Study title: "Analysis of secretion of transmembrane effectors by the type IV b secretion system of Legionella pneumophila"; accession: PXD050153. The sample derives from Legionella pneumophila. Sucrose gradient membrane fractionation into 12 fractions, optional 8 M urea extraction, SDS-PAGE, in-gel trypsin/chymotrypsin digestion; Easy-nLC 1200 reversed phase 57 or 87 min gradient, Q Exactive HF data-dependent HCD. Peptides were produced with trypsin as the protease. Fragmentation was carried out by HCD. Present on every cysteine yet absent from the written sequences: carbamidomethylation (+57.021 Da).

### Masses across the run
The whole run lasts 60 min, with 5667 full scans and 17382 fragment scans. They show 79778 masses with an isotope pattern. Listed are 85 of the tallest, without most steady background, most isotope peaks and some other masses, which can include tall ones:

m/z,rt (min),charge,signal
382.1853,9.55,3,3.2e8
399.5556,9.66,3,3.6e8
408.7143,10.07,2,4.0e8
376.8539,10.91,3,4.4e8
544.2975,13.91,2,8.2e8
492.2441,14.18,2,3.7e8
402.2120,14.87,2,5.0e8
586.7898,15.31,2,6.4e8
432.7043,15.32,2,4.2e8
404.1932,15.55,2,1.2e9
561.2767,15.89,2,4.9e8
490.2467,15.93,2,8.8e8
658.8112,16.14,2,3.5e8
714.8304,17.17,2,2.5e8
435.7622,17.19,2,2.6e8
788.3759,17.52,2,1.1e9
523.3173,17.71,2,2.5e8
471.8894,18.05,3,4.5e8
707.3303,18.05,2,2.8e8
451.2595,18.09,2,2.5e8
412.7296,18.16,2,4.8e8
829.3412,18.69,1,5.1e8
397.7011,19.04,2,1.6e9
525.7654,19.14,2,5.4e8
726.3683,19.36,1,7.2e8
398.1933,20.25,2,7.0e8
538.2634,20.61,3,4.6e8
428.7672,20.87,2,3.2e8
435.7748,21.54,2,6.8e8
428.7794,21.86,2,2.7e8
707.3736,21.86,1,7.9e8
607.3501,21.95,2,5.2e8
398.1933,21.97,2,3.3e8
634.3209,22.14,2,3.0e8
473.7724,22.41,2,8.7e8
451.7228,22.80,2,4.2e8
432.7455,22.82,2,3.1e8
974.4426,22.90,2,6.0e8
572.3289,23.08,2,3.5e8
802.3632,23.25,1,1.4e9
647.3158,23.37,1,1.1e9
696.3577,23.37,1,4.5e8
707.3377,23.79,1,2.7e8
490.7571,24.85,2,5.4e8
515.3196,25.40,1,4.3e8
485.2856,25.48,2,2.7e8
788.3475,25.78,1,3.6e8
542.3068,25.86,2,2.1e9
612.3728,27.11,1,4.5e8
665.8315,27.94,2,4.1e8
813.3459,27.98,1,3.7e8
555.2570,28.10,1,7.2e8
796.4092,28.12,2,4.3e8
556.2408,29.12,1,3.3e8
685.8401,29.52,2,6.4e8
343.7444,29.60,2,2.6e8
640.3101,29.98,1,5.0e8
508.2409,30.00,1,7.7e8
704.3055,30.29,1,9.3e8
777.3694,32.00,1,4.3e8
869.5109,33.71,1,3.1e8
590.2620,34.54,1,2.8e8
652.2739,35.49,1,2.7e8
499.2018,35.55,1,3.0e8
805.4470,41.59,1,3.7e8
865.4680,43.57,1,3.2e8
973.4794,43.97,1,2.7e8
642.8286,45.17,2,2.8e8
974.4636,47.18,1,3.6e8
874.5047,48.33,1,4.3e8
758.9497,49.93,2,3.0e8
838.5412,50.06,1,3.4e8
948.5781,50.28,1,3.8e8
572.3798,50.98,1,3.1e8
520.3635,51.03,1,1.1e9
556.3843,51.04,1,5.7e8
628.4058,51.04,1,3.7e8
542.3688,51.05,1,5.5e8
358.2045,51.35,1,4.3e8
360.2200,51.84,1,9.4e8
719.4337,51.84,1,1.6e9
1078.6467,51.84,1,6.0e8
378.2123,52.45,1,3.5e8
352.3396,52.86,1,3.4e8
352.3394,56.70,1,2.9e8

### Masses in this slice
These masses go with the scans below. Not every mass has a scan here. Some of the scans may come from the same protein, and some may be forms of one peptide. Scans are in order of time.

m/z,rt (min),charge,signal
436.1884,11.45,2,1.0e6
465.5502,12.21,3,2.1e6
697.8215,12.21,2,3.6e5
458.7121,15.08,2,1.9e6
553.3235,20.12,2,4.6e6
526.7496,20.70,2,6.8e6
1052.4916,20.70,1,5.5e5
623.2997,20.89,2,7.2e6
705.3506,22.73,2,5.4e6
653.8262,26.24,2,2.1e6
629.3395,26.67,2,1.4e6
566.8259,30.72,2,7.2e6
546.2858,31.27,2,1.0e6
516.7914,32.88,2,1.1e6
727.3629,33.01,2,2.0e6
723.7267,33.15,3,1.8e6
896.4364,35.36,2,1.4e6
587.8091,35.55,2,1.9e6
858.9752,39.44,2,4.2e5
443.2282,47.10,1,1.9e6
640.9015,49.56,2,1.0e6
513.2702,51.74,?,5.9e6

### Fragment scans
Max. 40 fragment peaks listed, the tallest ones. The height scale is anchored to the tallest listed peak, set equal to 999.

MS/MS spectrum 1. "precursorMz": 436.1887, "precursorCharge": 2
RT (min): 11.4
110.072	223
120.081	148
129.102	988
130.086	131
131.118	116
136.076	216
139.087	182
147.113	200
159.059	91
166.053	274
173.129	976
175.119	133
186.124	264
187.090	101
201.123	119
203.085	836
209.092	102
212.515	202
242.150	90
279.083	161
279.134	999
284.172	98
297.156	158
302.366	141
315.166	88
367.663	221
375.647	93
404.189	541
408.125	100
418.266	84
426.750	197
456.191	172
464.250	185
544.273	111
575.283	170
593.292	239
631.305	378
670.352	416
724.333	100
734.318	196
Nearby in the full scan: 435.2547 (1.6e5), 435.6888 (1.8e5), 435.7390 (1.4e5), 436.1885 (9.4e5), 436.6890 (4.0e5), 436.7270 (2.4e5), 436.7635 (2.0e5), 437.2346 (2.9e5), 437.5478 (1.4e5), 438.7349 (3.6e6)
Explained peaks: 279.13 y2+ | 464.25 y4+ | 593.29 y5+ | 724.33 y6+ | 279.08 b2+ | 408.13 b3+ | 575.28 y5-H2O+ | 404.19 prec-CH4SO++ | 297.16 EGK-H2O internal | 315.17 EGK internal | 136.08 Imm-Y
Match: M[+15.9949]MEGKPY
How sure: good, 95%
Competing matches: MM[+15.9949]EGKPY - speculative, 5%
The doubt is over which residue is modified.
Source protein: Lpg2912 family Dot/Icm T4SS effector (JBJ86_03715, A0AAN5PHT4)

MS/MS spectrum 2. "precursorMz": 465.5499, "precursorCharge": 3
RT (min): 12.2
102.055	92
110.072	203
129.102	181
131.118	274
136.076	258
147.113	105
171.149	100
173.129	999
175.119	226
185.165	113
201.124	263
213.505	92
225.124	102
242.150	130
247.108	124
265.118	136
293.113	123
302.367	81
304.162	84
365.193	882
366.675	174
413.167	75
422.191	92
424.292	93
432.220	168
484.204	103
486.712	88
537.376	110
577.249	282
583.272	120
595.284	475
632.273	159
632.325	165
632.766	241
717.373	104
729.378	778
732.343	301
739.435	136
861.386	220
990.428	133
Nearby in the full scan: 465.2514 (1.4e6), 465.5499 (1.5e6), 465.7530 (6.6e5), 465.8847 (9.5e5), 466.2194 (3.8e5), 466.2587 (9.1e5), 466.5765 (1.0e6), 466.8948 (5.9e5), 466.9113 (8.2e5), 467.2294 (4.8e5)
Explained peaks: 175.12 y1+ | 304.16 y2+ | 432.22 y3+ | 595.28 y4+ | 732.34 y5+ | 366.68 y5++ | 861.39 y6+ | 990.43 y7+ | 577.25 y8++ | 242.15 b2+ | 422.19 y6-H2O++ | 486.71 y7-H2O++ | 632.27 y9-H2O++ | 632.77 y9-NH3++ | 225.12 b2-NH3+ | 102.06 Imm-E | 110.07 Imm-H | 136.08 Imm-Y
Match: IQYEEHYQER
How sure: firm, 99%
Source protein: NAD-glutamate dehydrogenase (gdhB_2, A0A378K5B9)

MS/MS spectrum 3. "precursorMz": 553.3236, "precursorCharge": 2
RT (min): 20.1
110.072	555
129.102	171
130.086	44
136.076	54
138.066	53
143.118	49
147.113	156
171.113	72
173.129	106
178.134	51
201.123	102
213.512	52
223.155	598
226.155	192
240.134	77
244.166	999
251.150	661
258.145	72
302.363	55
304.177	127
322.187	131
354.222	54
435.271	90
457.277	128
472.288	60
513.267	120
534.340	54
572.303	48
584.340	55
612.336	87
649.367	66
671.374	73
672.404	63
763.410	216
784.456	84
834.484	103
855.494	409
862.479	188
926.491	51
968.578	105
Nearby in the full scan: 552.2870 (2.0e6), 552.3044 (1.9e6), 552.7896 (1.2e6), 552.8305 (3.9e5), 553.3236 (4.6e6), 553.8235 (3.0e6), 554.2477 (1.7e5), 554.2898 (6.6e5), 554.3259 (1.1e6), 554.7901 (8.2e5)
Explained peaks: 147.11 y1+ | 244.17 y2+ | 457.28 y5+ | 572.30 y6+ | 671.37 y7+ | 784.46 y8+ | 855.49 y9+ | 968.58 y10+ | 251.15 b2+ | 322.19 b3+ | 435.27 b4+ | 534.34 b5+ | 649.37 b6+ | 763.41 b8+ | 862.48 b9+ | 129.10 y1-H2O+ | 130.09 y1-NH3+ | 226.16 y2-H2O+ | 304.18 b3-H2O+ | 223.16 a2+ | 834.48 a9+ | 110.07 Imm-H
Match: HLAIVDGGVPK
How sure: firm, 99%
Source protein: Lpg2912 family Dot/Icm T4SS effector (JBJ86_03715, A0AAN5PHT4)

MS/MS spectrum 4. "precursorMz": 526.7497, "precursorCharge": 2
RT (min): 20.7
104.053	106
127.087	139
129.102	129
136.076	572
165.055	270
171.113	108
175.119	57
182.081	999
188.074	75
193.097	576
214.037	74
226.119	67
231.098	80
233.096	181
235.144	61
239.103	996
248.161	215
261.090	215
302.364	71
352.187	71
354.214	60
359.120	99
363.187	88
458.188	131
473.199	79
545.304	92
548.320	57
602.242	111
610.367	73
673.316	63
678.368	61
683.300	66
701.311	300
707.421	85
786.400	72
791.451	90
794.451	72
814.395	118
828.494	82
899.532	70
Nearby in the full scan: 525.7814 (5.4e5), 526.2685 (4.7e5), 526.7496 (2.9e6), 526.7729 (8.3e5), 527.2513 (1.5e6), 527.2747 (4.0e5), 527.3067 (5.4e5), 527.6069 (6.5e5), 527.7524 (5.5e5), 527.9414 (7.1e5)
Explained peaks: 182.08 y1+ | 239.10 y2+ | 352.19 y3+ | 473.20 b4+ | 602.24 b5+ | 701.31 b6+ | 814.40 b7+ | 226.12 b2-H2O+ | 683.30 b6-H2O+ | 673.32 a6+ | 786.40 a7+ | 171.11 IG internal | 359.12 NDE internal | 458.19 NDEV internal | 136.08 Imm-Y
Match: DKNDEVIGY
How sure: firm, 99%
Source protein: Lpg2912 family Dot/Icm T4SS effector (JBJ86_03715, A0AAN5PHT4)

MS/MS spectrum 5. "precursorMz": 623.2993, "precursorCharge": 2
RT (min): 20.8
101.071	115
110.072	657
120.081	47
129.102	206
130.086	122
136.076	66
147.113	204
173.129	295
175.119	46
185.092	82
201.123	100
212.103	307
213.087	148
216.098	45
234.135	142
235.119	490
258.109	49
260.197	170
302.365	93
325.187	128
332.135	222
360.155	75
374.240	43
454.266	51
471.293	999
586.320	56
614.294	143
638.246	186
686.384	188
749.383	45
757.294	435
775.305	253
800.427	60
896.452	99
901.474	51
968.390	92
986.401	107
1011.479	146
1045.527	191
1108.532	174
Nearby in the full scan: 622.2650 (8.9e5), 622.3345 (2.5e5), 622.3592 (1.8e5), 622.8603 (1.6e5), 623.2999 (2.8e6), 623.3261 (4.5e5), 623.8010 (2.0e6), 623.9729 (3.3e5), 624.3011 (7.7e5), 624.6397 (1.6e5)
Explained peaks: 147.11 y1+ | 260.20 y2+ | 374.24 y3+ | 471.29 y4+ | 586.32 y5+ | 749.38 y6+ | 896.45 y7+ | 1011.48 y8+ | 1108.53 y9+ | 235.12 b2+ | 775.31 b6+ | 986.40 b8+ | 129.10 y1-H2O+ | 130.09 y1-NH3+ | 454.27 y4-NH3+ | 332.14 b3-H2O+ | 757.29 b6-H2O+ | 968.39 b8-H2O+ | 614.29 prec-H2O++ | 185.09 PD-CO internal | 212.10 PN internal | 213.09 PD internal | 325.19 PNI internal | 360.16 PDF internal | 638.25 PDFYD internal | 110.07 Imm-H | 120.08 Imm-F | 136.08 Imm-Y
Match: HPDFYDPNIK
How sure: firm, 99%
Source protein: Lpg2912 family Dot/Icm T4SS effector (JBJ86_03715, A0AAN5PHT4)

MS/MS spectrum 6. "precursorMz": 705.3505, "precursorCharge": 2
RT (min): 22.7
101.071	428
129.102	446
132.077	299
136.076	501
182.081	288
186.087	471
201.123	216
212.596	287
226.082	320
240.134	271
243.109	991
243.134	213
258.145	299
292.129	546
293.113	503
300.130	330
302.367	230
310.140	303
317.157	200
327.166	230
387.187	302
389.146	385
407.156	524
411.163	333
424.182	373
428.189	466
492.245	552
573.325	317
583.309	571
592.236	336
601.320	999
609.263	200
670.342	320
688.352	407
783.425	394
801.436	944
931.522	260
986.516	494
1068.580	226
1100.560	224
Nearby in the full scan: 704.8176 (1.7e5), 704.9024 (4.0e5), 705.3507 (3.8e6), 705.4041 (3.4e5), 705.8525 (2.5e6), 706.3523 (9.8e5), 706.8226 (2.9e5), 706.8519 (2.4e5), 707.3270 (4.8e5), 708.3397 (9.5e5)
Explained peaks: 182.08 y1+ | 310.14 y2+ | 424.18 y3+ | 609.26 y5+ | 258.15 b2+ | 387.19 b3+ | 601.32 b5+ | 688.35 b6+ | 801.44 b7+ | 986.52 b9+ | 1100.56 b10+ | 292.13 y2-H2O+ | 293.11 y2-NH3+ | 407.16 y3-NH3+ | 592.24 y5-NH3+ | 240.13 b2-H2O+ | 583.31 b5-H2O+ | 670.34 b6-H2O+ | 783.43 b7-H2O+ | 573.33 a5+ | 186.09 GQ internal | 201.12 IS internal | 243.11 QN internal | 300.13 GQN internal | 428.19 GQNQ internal | 101.07 Imm-Q | 136.08 Imm-Y
Match: KEETISIGQNQY
How sure: firm, 99%
Source protein: Lpg2912 family Dot/Icm T4SS effector (JBJ86_03715, A0AAN5PHT4)

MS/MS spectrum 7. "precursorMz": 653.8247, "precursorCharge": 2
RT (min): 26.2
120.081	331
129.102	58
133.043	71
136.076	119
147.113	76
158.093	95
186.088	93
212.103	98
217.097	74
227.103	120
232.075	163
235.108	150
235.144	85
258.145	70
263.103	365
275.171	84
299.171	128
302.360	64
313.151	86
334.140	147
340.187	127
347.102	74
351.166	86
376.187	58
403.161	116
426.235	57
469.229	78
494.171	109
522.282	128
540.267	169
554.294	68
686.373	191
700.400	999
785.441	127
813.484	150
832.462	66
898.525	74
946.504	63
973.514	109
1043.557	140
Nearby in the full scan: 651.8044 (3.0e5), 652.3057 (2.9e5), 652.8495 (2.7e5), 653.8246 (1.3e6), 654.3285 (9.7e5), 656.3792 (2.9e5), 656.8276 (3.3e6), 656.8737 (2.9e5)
Explained peaks: 147.11 y1+ | 275.17 y2+ | 700.40 y6+ | 813.48 y7+ | 973.51 y8+ | 263.10 b2+ | 334.14 b3+ | 494.17 b4+ | 129.10 y1-H2O+ | 258.15 y2-NH3+ | 235.11 a2+ | 212.10 PN internal | 232.08 AC internal | 313.15 PNT internal | 347.10 DAC internal | 426.24 IPNT internal | 554.29 PNTIQ internal | 120.08 Imm-F | 133.04 Imm-C(cam)
Match: FDACIPNTIQK
How sure: firm, 99%
Source protein: Lpg2912 family Dot/Icm T4SS effector (JBJ86_03715, A0AAN5PHT4)

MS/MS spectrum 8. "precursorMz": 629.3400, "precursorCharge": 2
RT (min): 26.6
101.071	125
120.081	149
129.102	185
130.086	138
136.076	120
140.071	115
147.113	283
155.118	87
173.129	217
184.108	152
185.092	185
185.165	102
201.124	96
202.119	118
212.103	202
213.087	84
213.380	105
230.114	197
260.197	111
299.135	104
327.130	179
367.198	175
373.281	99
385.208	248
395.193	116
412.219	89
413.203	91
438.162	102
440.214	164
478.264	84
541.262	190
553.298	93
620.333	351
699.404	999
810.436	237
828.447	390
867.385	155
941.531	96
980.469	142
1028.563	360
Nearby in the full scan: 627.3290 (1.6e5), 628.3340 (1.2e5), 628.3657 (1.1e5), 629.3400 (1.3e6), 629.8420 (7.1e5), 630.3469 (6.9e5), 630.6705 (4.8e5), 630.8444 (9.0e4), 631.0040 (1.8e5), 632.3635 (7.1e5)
Explained peaks: 147.11 y1+ | 260.20 y2+ | 373.28 y3+ | 699.40 y6+ | 828.45 y7+ | 941.53 y8+ | 1028.56 y9+ | 230.11 b2+ | 129.10 y1-H2O+ | 130.09 y1-NH3+ | 810.44 y7-H2O+ | 212.10 b2-H2O+ | 213.09 b2-NH3+ | 299.14 b3-H2O+ | 412.22 b4-H2O+ | 413.20 b4-NH3+ | 541.26 b5-H2O+ | 867.39 b8-H2O+ | 980.47 b9-H2O+ | 101.07 a1+ | 202.12 a2+ | 620.33 prec-H2O++ | 173.13 SI-CO internal | 201.12 SI internal | 327.13 PND internal | 440.21 PNDL internal | 553.30 PNDLI internal
Match: QTSIEPNDLIK
How sure: firm, 99%
Source protein: NAD-glutamate dehydrogenase (gdhB_2, A0A378K5B9)

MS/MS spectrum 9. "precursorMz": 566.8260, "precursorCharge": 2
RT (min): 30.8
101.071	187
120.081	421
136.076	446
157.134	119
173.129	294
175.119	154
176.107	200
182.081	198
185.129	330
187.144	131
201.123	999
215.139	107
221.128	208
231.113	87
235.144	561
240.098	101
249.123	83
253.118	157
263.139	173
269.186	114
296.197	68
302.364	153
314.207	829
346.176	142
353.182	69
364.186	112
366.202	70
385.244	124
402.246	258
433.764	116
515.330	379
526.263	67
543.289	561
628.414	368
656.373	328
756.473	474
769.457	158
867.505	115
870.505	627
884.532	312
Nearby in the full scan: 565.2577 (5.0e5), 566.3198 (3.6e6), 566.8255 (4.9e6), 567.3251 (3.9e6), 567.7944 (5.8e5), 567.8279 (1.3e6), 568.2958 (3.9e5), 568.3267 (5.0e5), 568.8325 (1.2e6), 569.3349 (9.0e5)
Explained peaks: 175.12 y1+ | 402.25 y3+ | 515.33 y4+ | 628.41 y5+ | 756.47 y6+ | 884.53 y7+ | 249.12 b2+ | 867.51 y7-NH3+ | 231.11 b2-H2O+ | 221.13 a2+ | 101.07 Imm-Q | 120.08 Imm-F
Match: FTQQLINLR
How sure: firm, 99%
Source protein: Lpg2912 family Dot/Icm T4SS effector (JBJ86_03715, A0AAN5PHT4)

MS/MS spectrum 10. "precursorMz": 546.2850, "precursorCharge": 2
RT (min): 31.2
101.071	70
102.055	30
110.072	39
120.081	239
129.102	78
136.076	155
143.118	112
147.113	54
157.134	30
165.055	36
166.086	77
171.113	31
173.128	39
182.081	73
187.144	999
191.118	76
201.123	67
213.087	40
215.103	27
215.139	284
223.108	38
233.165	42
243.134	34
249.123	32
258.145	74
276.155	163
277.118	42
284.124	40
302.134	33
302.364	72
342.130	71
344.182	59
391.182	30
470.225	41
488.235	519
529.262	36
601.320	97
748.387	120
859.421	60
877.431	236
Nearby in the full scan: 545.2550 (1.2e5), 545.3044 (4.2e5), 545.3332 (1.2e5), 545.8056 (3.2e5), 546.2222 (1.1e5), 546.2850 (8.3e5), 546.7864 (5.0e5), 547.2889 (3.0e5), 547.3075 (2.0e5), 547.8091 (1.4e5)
Explained peaks: 147.11 y1+ | 276.16 y2+ | 391.18 y3+ | 488.24 y4+ | 601.32 y5+ | 748.39 y6+ | 877.43 y7+ | 215.14 b2+ | 344.18 b3+ | 129.10 y1-H2O+ | 258.15 y2-H2O+ | 470.23 y4-H2O+ | 859.42 y7-H2O+ | 187.14 a2+ | 213.09 PD internal | 243.13 LE internal | 249.12 EF-CO internal | 277.12 EF internal | 342.13 PDE internal | 102.06 Imm-E | 120.08 Imm-F
Match: TLEFLPDEK
How sure: firm, 99%
Source protein: NAD-glutamate dehydrogenase (gdhB_2, A0A378K5B9)

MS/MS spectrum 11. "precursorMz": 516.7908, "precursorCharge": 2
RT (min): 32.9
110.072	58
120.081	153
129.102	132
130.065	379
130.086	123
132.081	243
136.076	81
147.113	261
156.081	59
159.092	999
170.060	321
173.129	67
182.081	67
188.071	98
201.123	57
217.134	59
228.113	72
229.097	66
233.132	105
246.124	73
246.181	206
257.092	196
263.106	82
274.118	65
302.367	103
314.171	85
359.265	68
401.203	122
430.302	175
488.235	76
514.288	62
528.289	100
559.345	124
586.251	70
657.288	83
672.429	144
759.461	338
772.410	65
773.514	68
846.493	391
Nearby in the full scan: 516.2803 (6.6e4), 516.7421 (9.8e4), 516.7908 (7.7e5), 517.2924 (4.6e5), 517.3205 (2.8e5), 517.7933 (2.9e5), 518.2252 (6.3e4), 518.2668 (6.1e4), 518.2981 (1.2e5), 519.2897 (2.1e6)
Explained peaks: 147.11 y1+ | 246.18 y2+ | 359.27 y3+ | 430.30 y4+ | 559.35 y5+ | 672.43 y6+ | 759.46 y7+ | 846.49 y8+ | 274.12 b2+ | 129.10 y1-H2O+ | 130.09 y1-NH3+ | 246.12 a2+ | 173.13 SL-CO internal | 201.12 SL internal | 314.17 LEA internal | 401.20 SLEA internal | 159.09 Imm-W
Match: WSSLEAIVK
How sure: firm, 99%
Source protein: Lpg2912 family Dot/Icm T4SS effector (JBJ86_03715, A0AAN5PHT4)

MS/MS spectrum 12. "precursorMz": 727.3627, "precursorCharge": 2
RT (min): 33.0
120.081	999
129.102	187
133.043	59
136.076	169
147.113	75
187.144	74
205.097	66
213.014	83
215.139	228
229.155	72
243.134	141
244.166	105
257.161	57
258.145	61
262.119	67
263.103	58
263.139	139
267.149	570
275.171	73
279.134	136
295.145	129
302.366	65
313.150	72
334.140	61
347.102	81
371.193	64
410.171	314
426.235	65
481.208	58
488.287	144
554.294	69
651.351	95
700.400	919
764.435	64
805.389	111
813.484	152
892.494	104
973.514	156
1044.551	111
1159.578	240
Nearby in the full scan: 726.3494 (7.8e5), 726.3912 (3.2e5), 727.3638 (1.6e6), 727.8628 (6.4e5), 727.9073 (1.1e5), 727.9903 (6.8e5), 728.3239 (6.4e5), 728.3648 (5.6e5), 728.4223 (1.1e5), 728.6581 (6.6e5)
Relative to scan 7, the neutral mass is about 147.08 Da heavier. The peaks in common include that scan's y1+, y2+, y6+, y7+ and y8+. Moved by the same mass: that scan's b2+ to 410.17 (b3+ here), b3+ to 481.21 (b4+ here).
Explained peaks: 147.11 y1+ | 275.17 y2+ | 700.40 y6+ | 813.48 y7+ | 973.51 y8+ | 1044.55 y9+ | 1159.58 y10+ | 295.15 b2+ | 410.17 b3+ | 481.21 b4+ | 129.10 y1-H2O+ | 257.16 y2-H2O+ | 258.15 y2-NH3+ | 267.15 a2+ | 187.14 TI-CO internal | 215.14 TI internal | 263.10 FD internal | 313.15 PNT internal | 334.14 FDA internal | 347.10 DAC internal | 426.24 IPNT internal | 554.29 PNTIQ internal | 120.08 Imm-F | 133.04 Imm-C(cam)
Match: FFDACIPNTIQK
How sure: firm, 99%
Source protein: Lpg2912 family Dot/Icm T4SS effector (JBJ86_03715, A0AAN5PHT4)

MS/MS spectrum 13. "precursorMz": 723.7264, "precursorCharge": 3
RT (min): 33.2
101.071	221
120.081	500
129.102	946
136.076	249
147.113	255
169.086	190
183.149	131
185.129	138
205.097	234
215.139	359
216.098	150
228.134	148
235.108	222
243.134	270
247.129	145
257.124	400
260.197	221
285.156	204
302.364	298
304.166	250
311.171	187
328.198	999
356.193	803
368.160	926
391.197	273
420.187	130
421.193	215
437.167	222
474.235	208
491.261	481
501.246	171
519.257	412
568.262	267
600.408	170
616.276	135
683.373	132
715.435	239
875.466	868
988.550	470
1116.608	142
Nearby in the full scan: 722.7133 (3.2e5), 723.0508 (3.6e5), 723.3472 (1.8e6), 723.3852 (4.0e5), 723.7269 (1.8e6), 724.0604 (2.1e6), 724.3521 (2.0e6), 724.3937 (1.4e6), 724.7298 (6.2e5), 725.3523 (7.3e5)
Explained peaks: 147.11 y1+ | 260.20 y2+ | 600.41 y5+ | 715.44 y6+ | 875.47 y7+ | 988.55 y8+ | 1116.61 y9+ | 243.13 b2+ | 129.10 y1-H2O+ | 215.14 a2+ | 101.07 Imm-Q
Match: IEKPISQEQQICDLNILK
How sure: good, 90%
Source protein: Lpg2912 family Dot/Icm T4SS effector (JBJ86_03715, A0AAN5PHT4)

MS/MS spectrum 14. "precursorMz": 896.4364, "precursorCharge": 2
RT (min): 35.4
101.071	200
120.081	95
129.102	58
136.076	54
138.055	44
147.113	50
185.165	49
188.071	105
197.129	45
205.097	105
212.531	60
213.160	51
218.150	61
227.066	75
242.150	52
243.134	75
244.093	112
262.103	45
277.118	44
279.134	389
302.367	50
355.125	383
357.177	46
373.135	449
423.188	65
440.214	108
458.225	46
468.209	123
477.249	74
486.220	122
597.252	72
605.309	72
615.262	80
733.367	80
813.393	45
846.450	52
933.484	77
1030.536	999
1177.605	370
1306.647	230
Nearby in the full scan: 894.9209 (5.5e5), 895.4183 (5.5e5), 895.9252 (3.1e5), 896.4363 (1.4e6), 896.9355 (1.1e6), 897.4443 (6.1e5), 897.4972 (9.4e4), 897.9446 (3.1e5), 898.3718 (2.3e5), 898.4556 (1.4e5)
Explained peaks: 147.11 y1+ | 218.15 y2+ | 477.25 y4+ | 605.31 y5+ | 733.37 y6+ | 846.45 y7+ | 933.48 y8+ | 1030.54 y9+ | 1177.61 y10+ | 1306.65 y11+ | 373.14 b3+ | 486.22 b4+ | 615.26 b5+ | 129.10 y1-H2O+ | 227.07 b2-H2O+ | 355.13 b3-H2O+ | 468.21 b4-H2O+ | 597.25 b5-H2O+ | 458.23 a4+ | 242.15 QI internal | 243.13 IE internal | 244.09 DQ internal | 277.12 EF internal | 357.18 DQI internal | 101.07 Imm-Q | 120.08 Imm-F
Match: EDQIEFPSLQQCVAK
How sure: firm, 99%
Source protein: Lpg2912 family Dot/Icm T4SS effector (JBJ86_03715, A0AAN5PHT4)

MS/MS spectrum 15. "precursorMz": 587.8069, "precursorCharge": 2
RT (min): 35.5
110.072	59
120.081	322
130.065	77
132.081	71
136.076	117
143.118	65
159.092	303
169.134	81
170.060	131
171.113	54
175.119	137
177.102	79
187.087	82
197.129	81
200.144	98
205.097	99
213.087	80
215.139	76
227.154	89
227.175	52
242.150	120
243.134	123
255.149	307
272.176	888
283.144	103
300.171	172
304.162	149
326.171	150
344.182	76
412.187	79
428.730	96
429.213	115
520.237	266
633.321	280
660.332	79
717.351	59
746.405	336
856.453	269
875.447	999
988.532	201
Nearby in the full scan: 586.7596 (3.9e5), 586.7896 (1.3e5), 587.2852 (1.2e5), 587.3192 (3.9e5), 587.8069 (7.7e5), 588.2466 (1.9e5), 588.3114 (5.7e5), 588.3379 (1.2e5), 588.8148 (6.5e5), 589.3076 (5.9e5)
Explained peaks: 175.12 y1+ | 304.16 y2+ | 520.24 y4+ | 633.32 y5+ | 746.41 y6+ | 875.45 y7+ | 988.53 y8+ | 300.17 b2+ | 429.21 b3+ | 272.18 a2+ | 215.14 IE-CO internal | 227.18 LI internal | 243.13 IE internal | 159.09 Imm-W
Match: WIELISEER
How sure: good, 90%
Source protein: Lpg2912 family Dot/Icm T4SS effector (JBJ86_03715, A0AAN5PHT4)

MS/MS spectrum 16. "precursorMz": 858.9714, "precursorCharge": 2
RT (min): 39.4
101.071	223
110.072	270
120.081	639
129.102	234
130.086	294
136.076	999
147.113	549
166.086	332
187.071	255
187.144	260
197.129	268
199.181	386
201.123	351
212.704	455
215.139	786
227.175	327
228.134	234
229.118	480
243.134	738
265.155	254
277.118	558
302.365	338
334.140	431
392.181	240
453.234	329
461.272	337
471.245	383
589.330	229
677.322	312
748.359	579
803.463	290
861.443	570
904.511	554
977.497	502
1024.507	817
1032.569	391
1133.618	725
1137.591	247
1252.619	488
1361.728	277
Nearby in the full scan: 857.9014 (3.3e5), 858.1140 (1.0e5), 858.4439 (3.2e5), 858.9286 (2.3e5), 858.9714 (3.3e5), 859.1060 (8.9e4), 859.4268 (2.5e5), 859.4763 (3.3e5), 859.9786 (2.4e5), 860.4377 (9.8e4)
Explained peaks: 147.11 y1+ | 461.27 y4+ | 589.33 y5+ | 803.46 y7+ | 904.51 y8+ | 1032.57 y9+ | 1133.62 y10+ | 1361.73 y12+ | 243.13 b2+ | 471.25 b4+ | 129.10 y1-H2O+ | 130.09 y1-NH3+ | 453.23 b4-H2O+ | 215.14 a2+ | 101.07 Imm-Q
Match: ELLDLTQTTLQSNLK
How sure: firm, 99%
Source protein: NAD-glutamate dehydrogenase (gdhB_2, A0A378K5B9)

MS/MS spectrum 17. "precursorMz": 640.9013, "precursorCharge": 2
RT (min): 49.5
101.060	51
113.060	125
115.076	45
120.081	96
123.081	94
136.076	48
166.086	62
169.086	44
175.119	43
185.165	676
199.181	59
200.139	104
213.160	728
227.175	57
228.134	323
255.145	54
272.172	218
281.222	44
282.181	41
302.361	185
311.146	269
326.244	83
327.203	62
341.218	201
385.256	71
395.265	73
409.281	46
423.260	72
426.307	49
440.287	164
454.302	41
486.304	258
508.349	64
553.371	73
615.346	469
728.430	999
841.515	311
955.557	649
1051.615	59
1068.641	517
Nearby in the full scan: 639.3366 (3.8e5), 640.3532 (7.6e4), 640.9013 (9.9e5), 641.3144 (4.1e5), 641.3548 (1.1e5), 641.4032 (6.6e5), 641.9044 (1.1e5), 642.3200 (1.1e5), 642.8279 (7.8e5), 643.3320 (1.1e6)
Explained peaks: 175.12 y1+ | 272.17 y2+ | 385.26 y3+ | 486.30 y4+ | 615.35 y5+ | 728.43 y6+ | 841.52 y7+ | 955.56 y8+ | 1068.64 y9+ | 213.16 b2+ | 326.24 b3+ | 440.29 b4+ | 553.37 b5+ | 255.15 y2-NH3+ | 1051.62 y9-NH3+ | 423.26 b4-NH3+ | 185.17 a2+ | 199.18 LL-CO internal | 200.14 LN-CO internal | 227.18 LL internal | 228.13 LN internal | 341.22 LLN internal | 454.30 LLNI internal
Match: VLLNILETLPR
How sure: firm, 99%
Source protein: NAD-glutamate dehydrogenase (gdhB_2, A0A378K5B9)

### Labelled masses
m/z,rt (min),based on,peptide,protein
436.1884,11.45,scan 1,M[+15.9949]MEGKPY (site uncertain),Lpg2912 family Dot/Icm T4SS effector (A0AAN5PHT4)
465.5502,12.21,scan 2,IQYEEHYQER,NAD-glutamate dehydrogenase (A0A378K5B9)
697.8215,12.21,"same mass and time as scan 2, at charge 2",IQYEEHYQER,NAD-glutamate dehydrogenase (A0A378K5B9)
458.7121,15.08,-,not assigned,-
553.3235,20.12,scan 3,HLAIVDGGVPK,Lpg2912 family Dot/Icm T4SS effector (A0AAN5PHT4)
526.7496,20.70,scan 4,DKNDEVIGY,Lpg2912 family Dot/Icm T4SS effector (A0AAN5PHT4)
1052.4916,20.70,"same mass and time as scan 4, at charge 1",DKNDEVIGY,Lpg2912 family Dot/Icm T4SS effector (A0AAN5PHT4)
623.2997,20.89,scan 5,HPDFYDPNIK,Lpg2912 family Dot/Icm T4SS effector (A0AAN5PHT4)
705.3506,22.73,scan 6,KEETISIGQNQY,Lpg2912 family Dot/Icm T4SS effector (A0AAN5PHT4)
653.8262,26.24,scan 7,FDACIPNTIQK,Lpg2912 family Dot/Icm T4SS effector (A0AAN5PHT4)
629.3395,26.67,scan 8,QTSIEPNDLIK,NAD-glutamate dehydrogenase (A0A378K5B9)
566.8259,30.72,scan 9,FTQQLINLR,Lpg2912 family Dot/Icm T4SS effector (A0AAN5PHT4)
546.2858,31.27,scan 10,TLEFLPDEK,NAD-glutamate dehydrogenase (A0A378K5B9)
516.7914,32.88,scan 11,WSSLEAIVK,Lpg2912 family Dot/Icm T4SS effector (A0AAN5PHT4)
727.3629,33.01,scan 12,FFDACIPNTIQK,Lpg2912 family Dot/Icm T4SS effector (A0AAN5PHT4)
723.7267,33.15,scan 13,IEKPISQEQQICDLNILK,Lpg2912 family Dot/Icm T4SS effector (A0AAN5PHT4)
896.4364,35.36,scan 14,EDQIEFPSLQQCVAK,Lpg2912 family Dot/Icm T4SS effector (A0AAN5PHT4)
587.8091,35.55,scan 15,WIELISEER,Lpg2912 family Dot/Icm T4SS effector (A0AAN5PHT4)
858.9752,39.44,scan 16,ELLDLTQTTLQSNLK,NAD-glutamate dehydrogenase (A0A378K5B9)
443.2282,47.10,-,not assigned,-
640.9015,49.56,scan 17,VLLNILETLPR,NAD-glutamate dehydrogenase (A0A378K5B9)
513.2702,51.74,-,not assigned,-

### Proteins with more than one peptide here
- Scans 1, 3, 4, 5, 6, 7, 9, 11, 12, 13, 14 and 15: 12 peptides of Lpg2912 family Dot/Icm T4SS effector (JBJ86_03715, A0AAN5PHT4). These scans cover residues 13-21, 61-69, 117-123, 185-193, 221-230, 263-285, 368-385, 401-412, 419-433 and 474-482 of its 495 residues.
- Scans 2, 8, 10, 16 and 17: 5 peptides of NAD-glutamate dehydrogenase (gdhB_2, A0A378K5B9). These scans cover residues 373-383, 1078-1088, 1254-1262, 1454-1463 and 1606-1620 of its 1625 residues.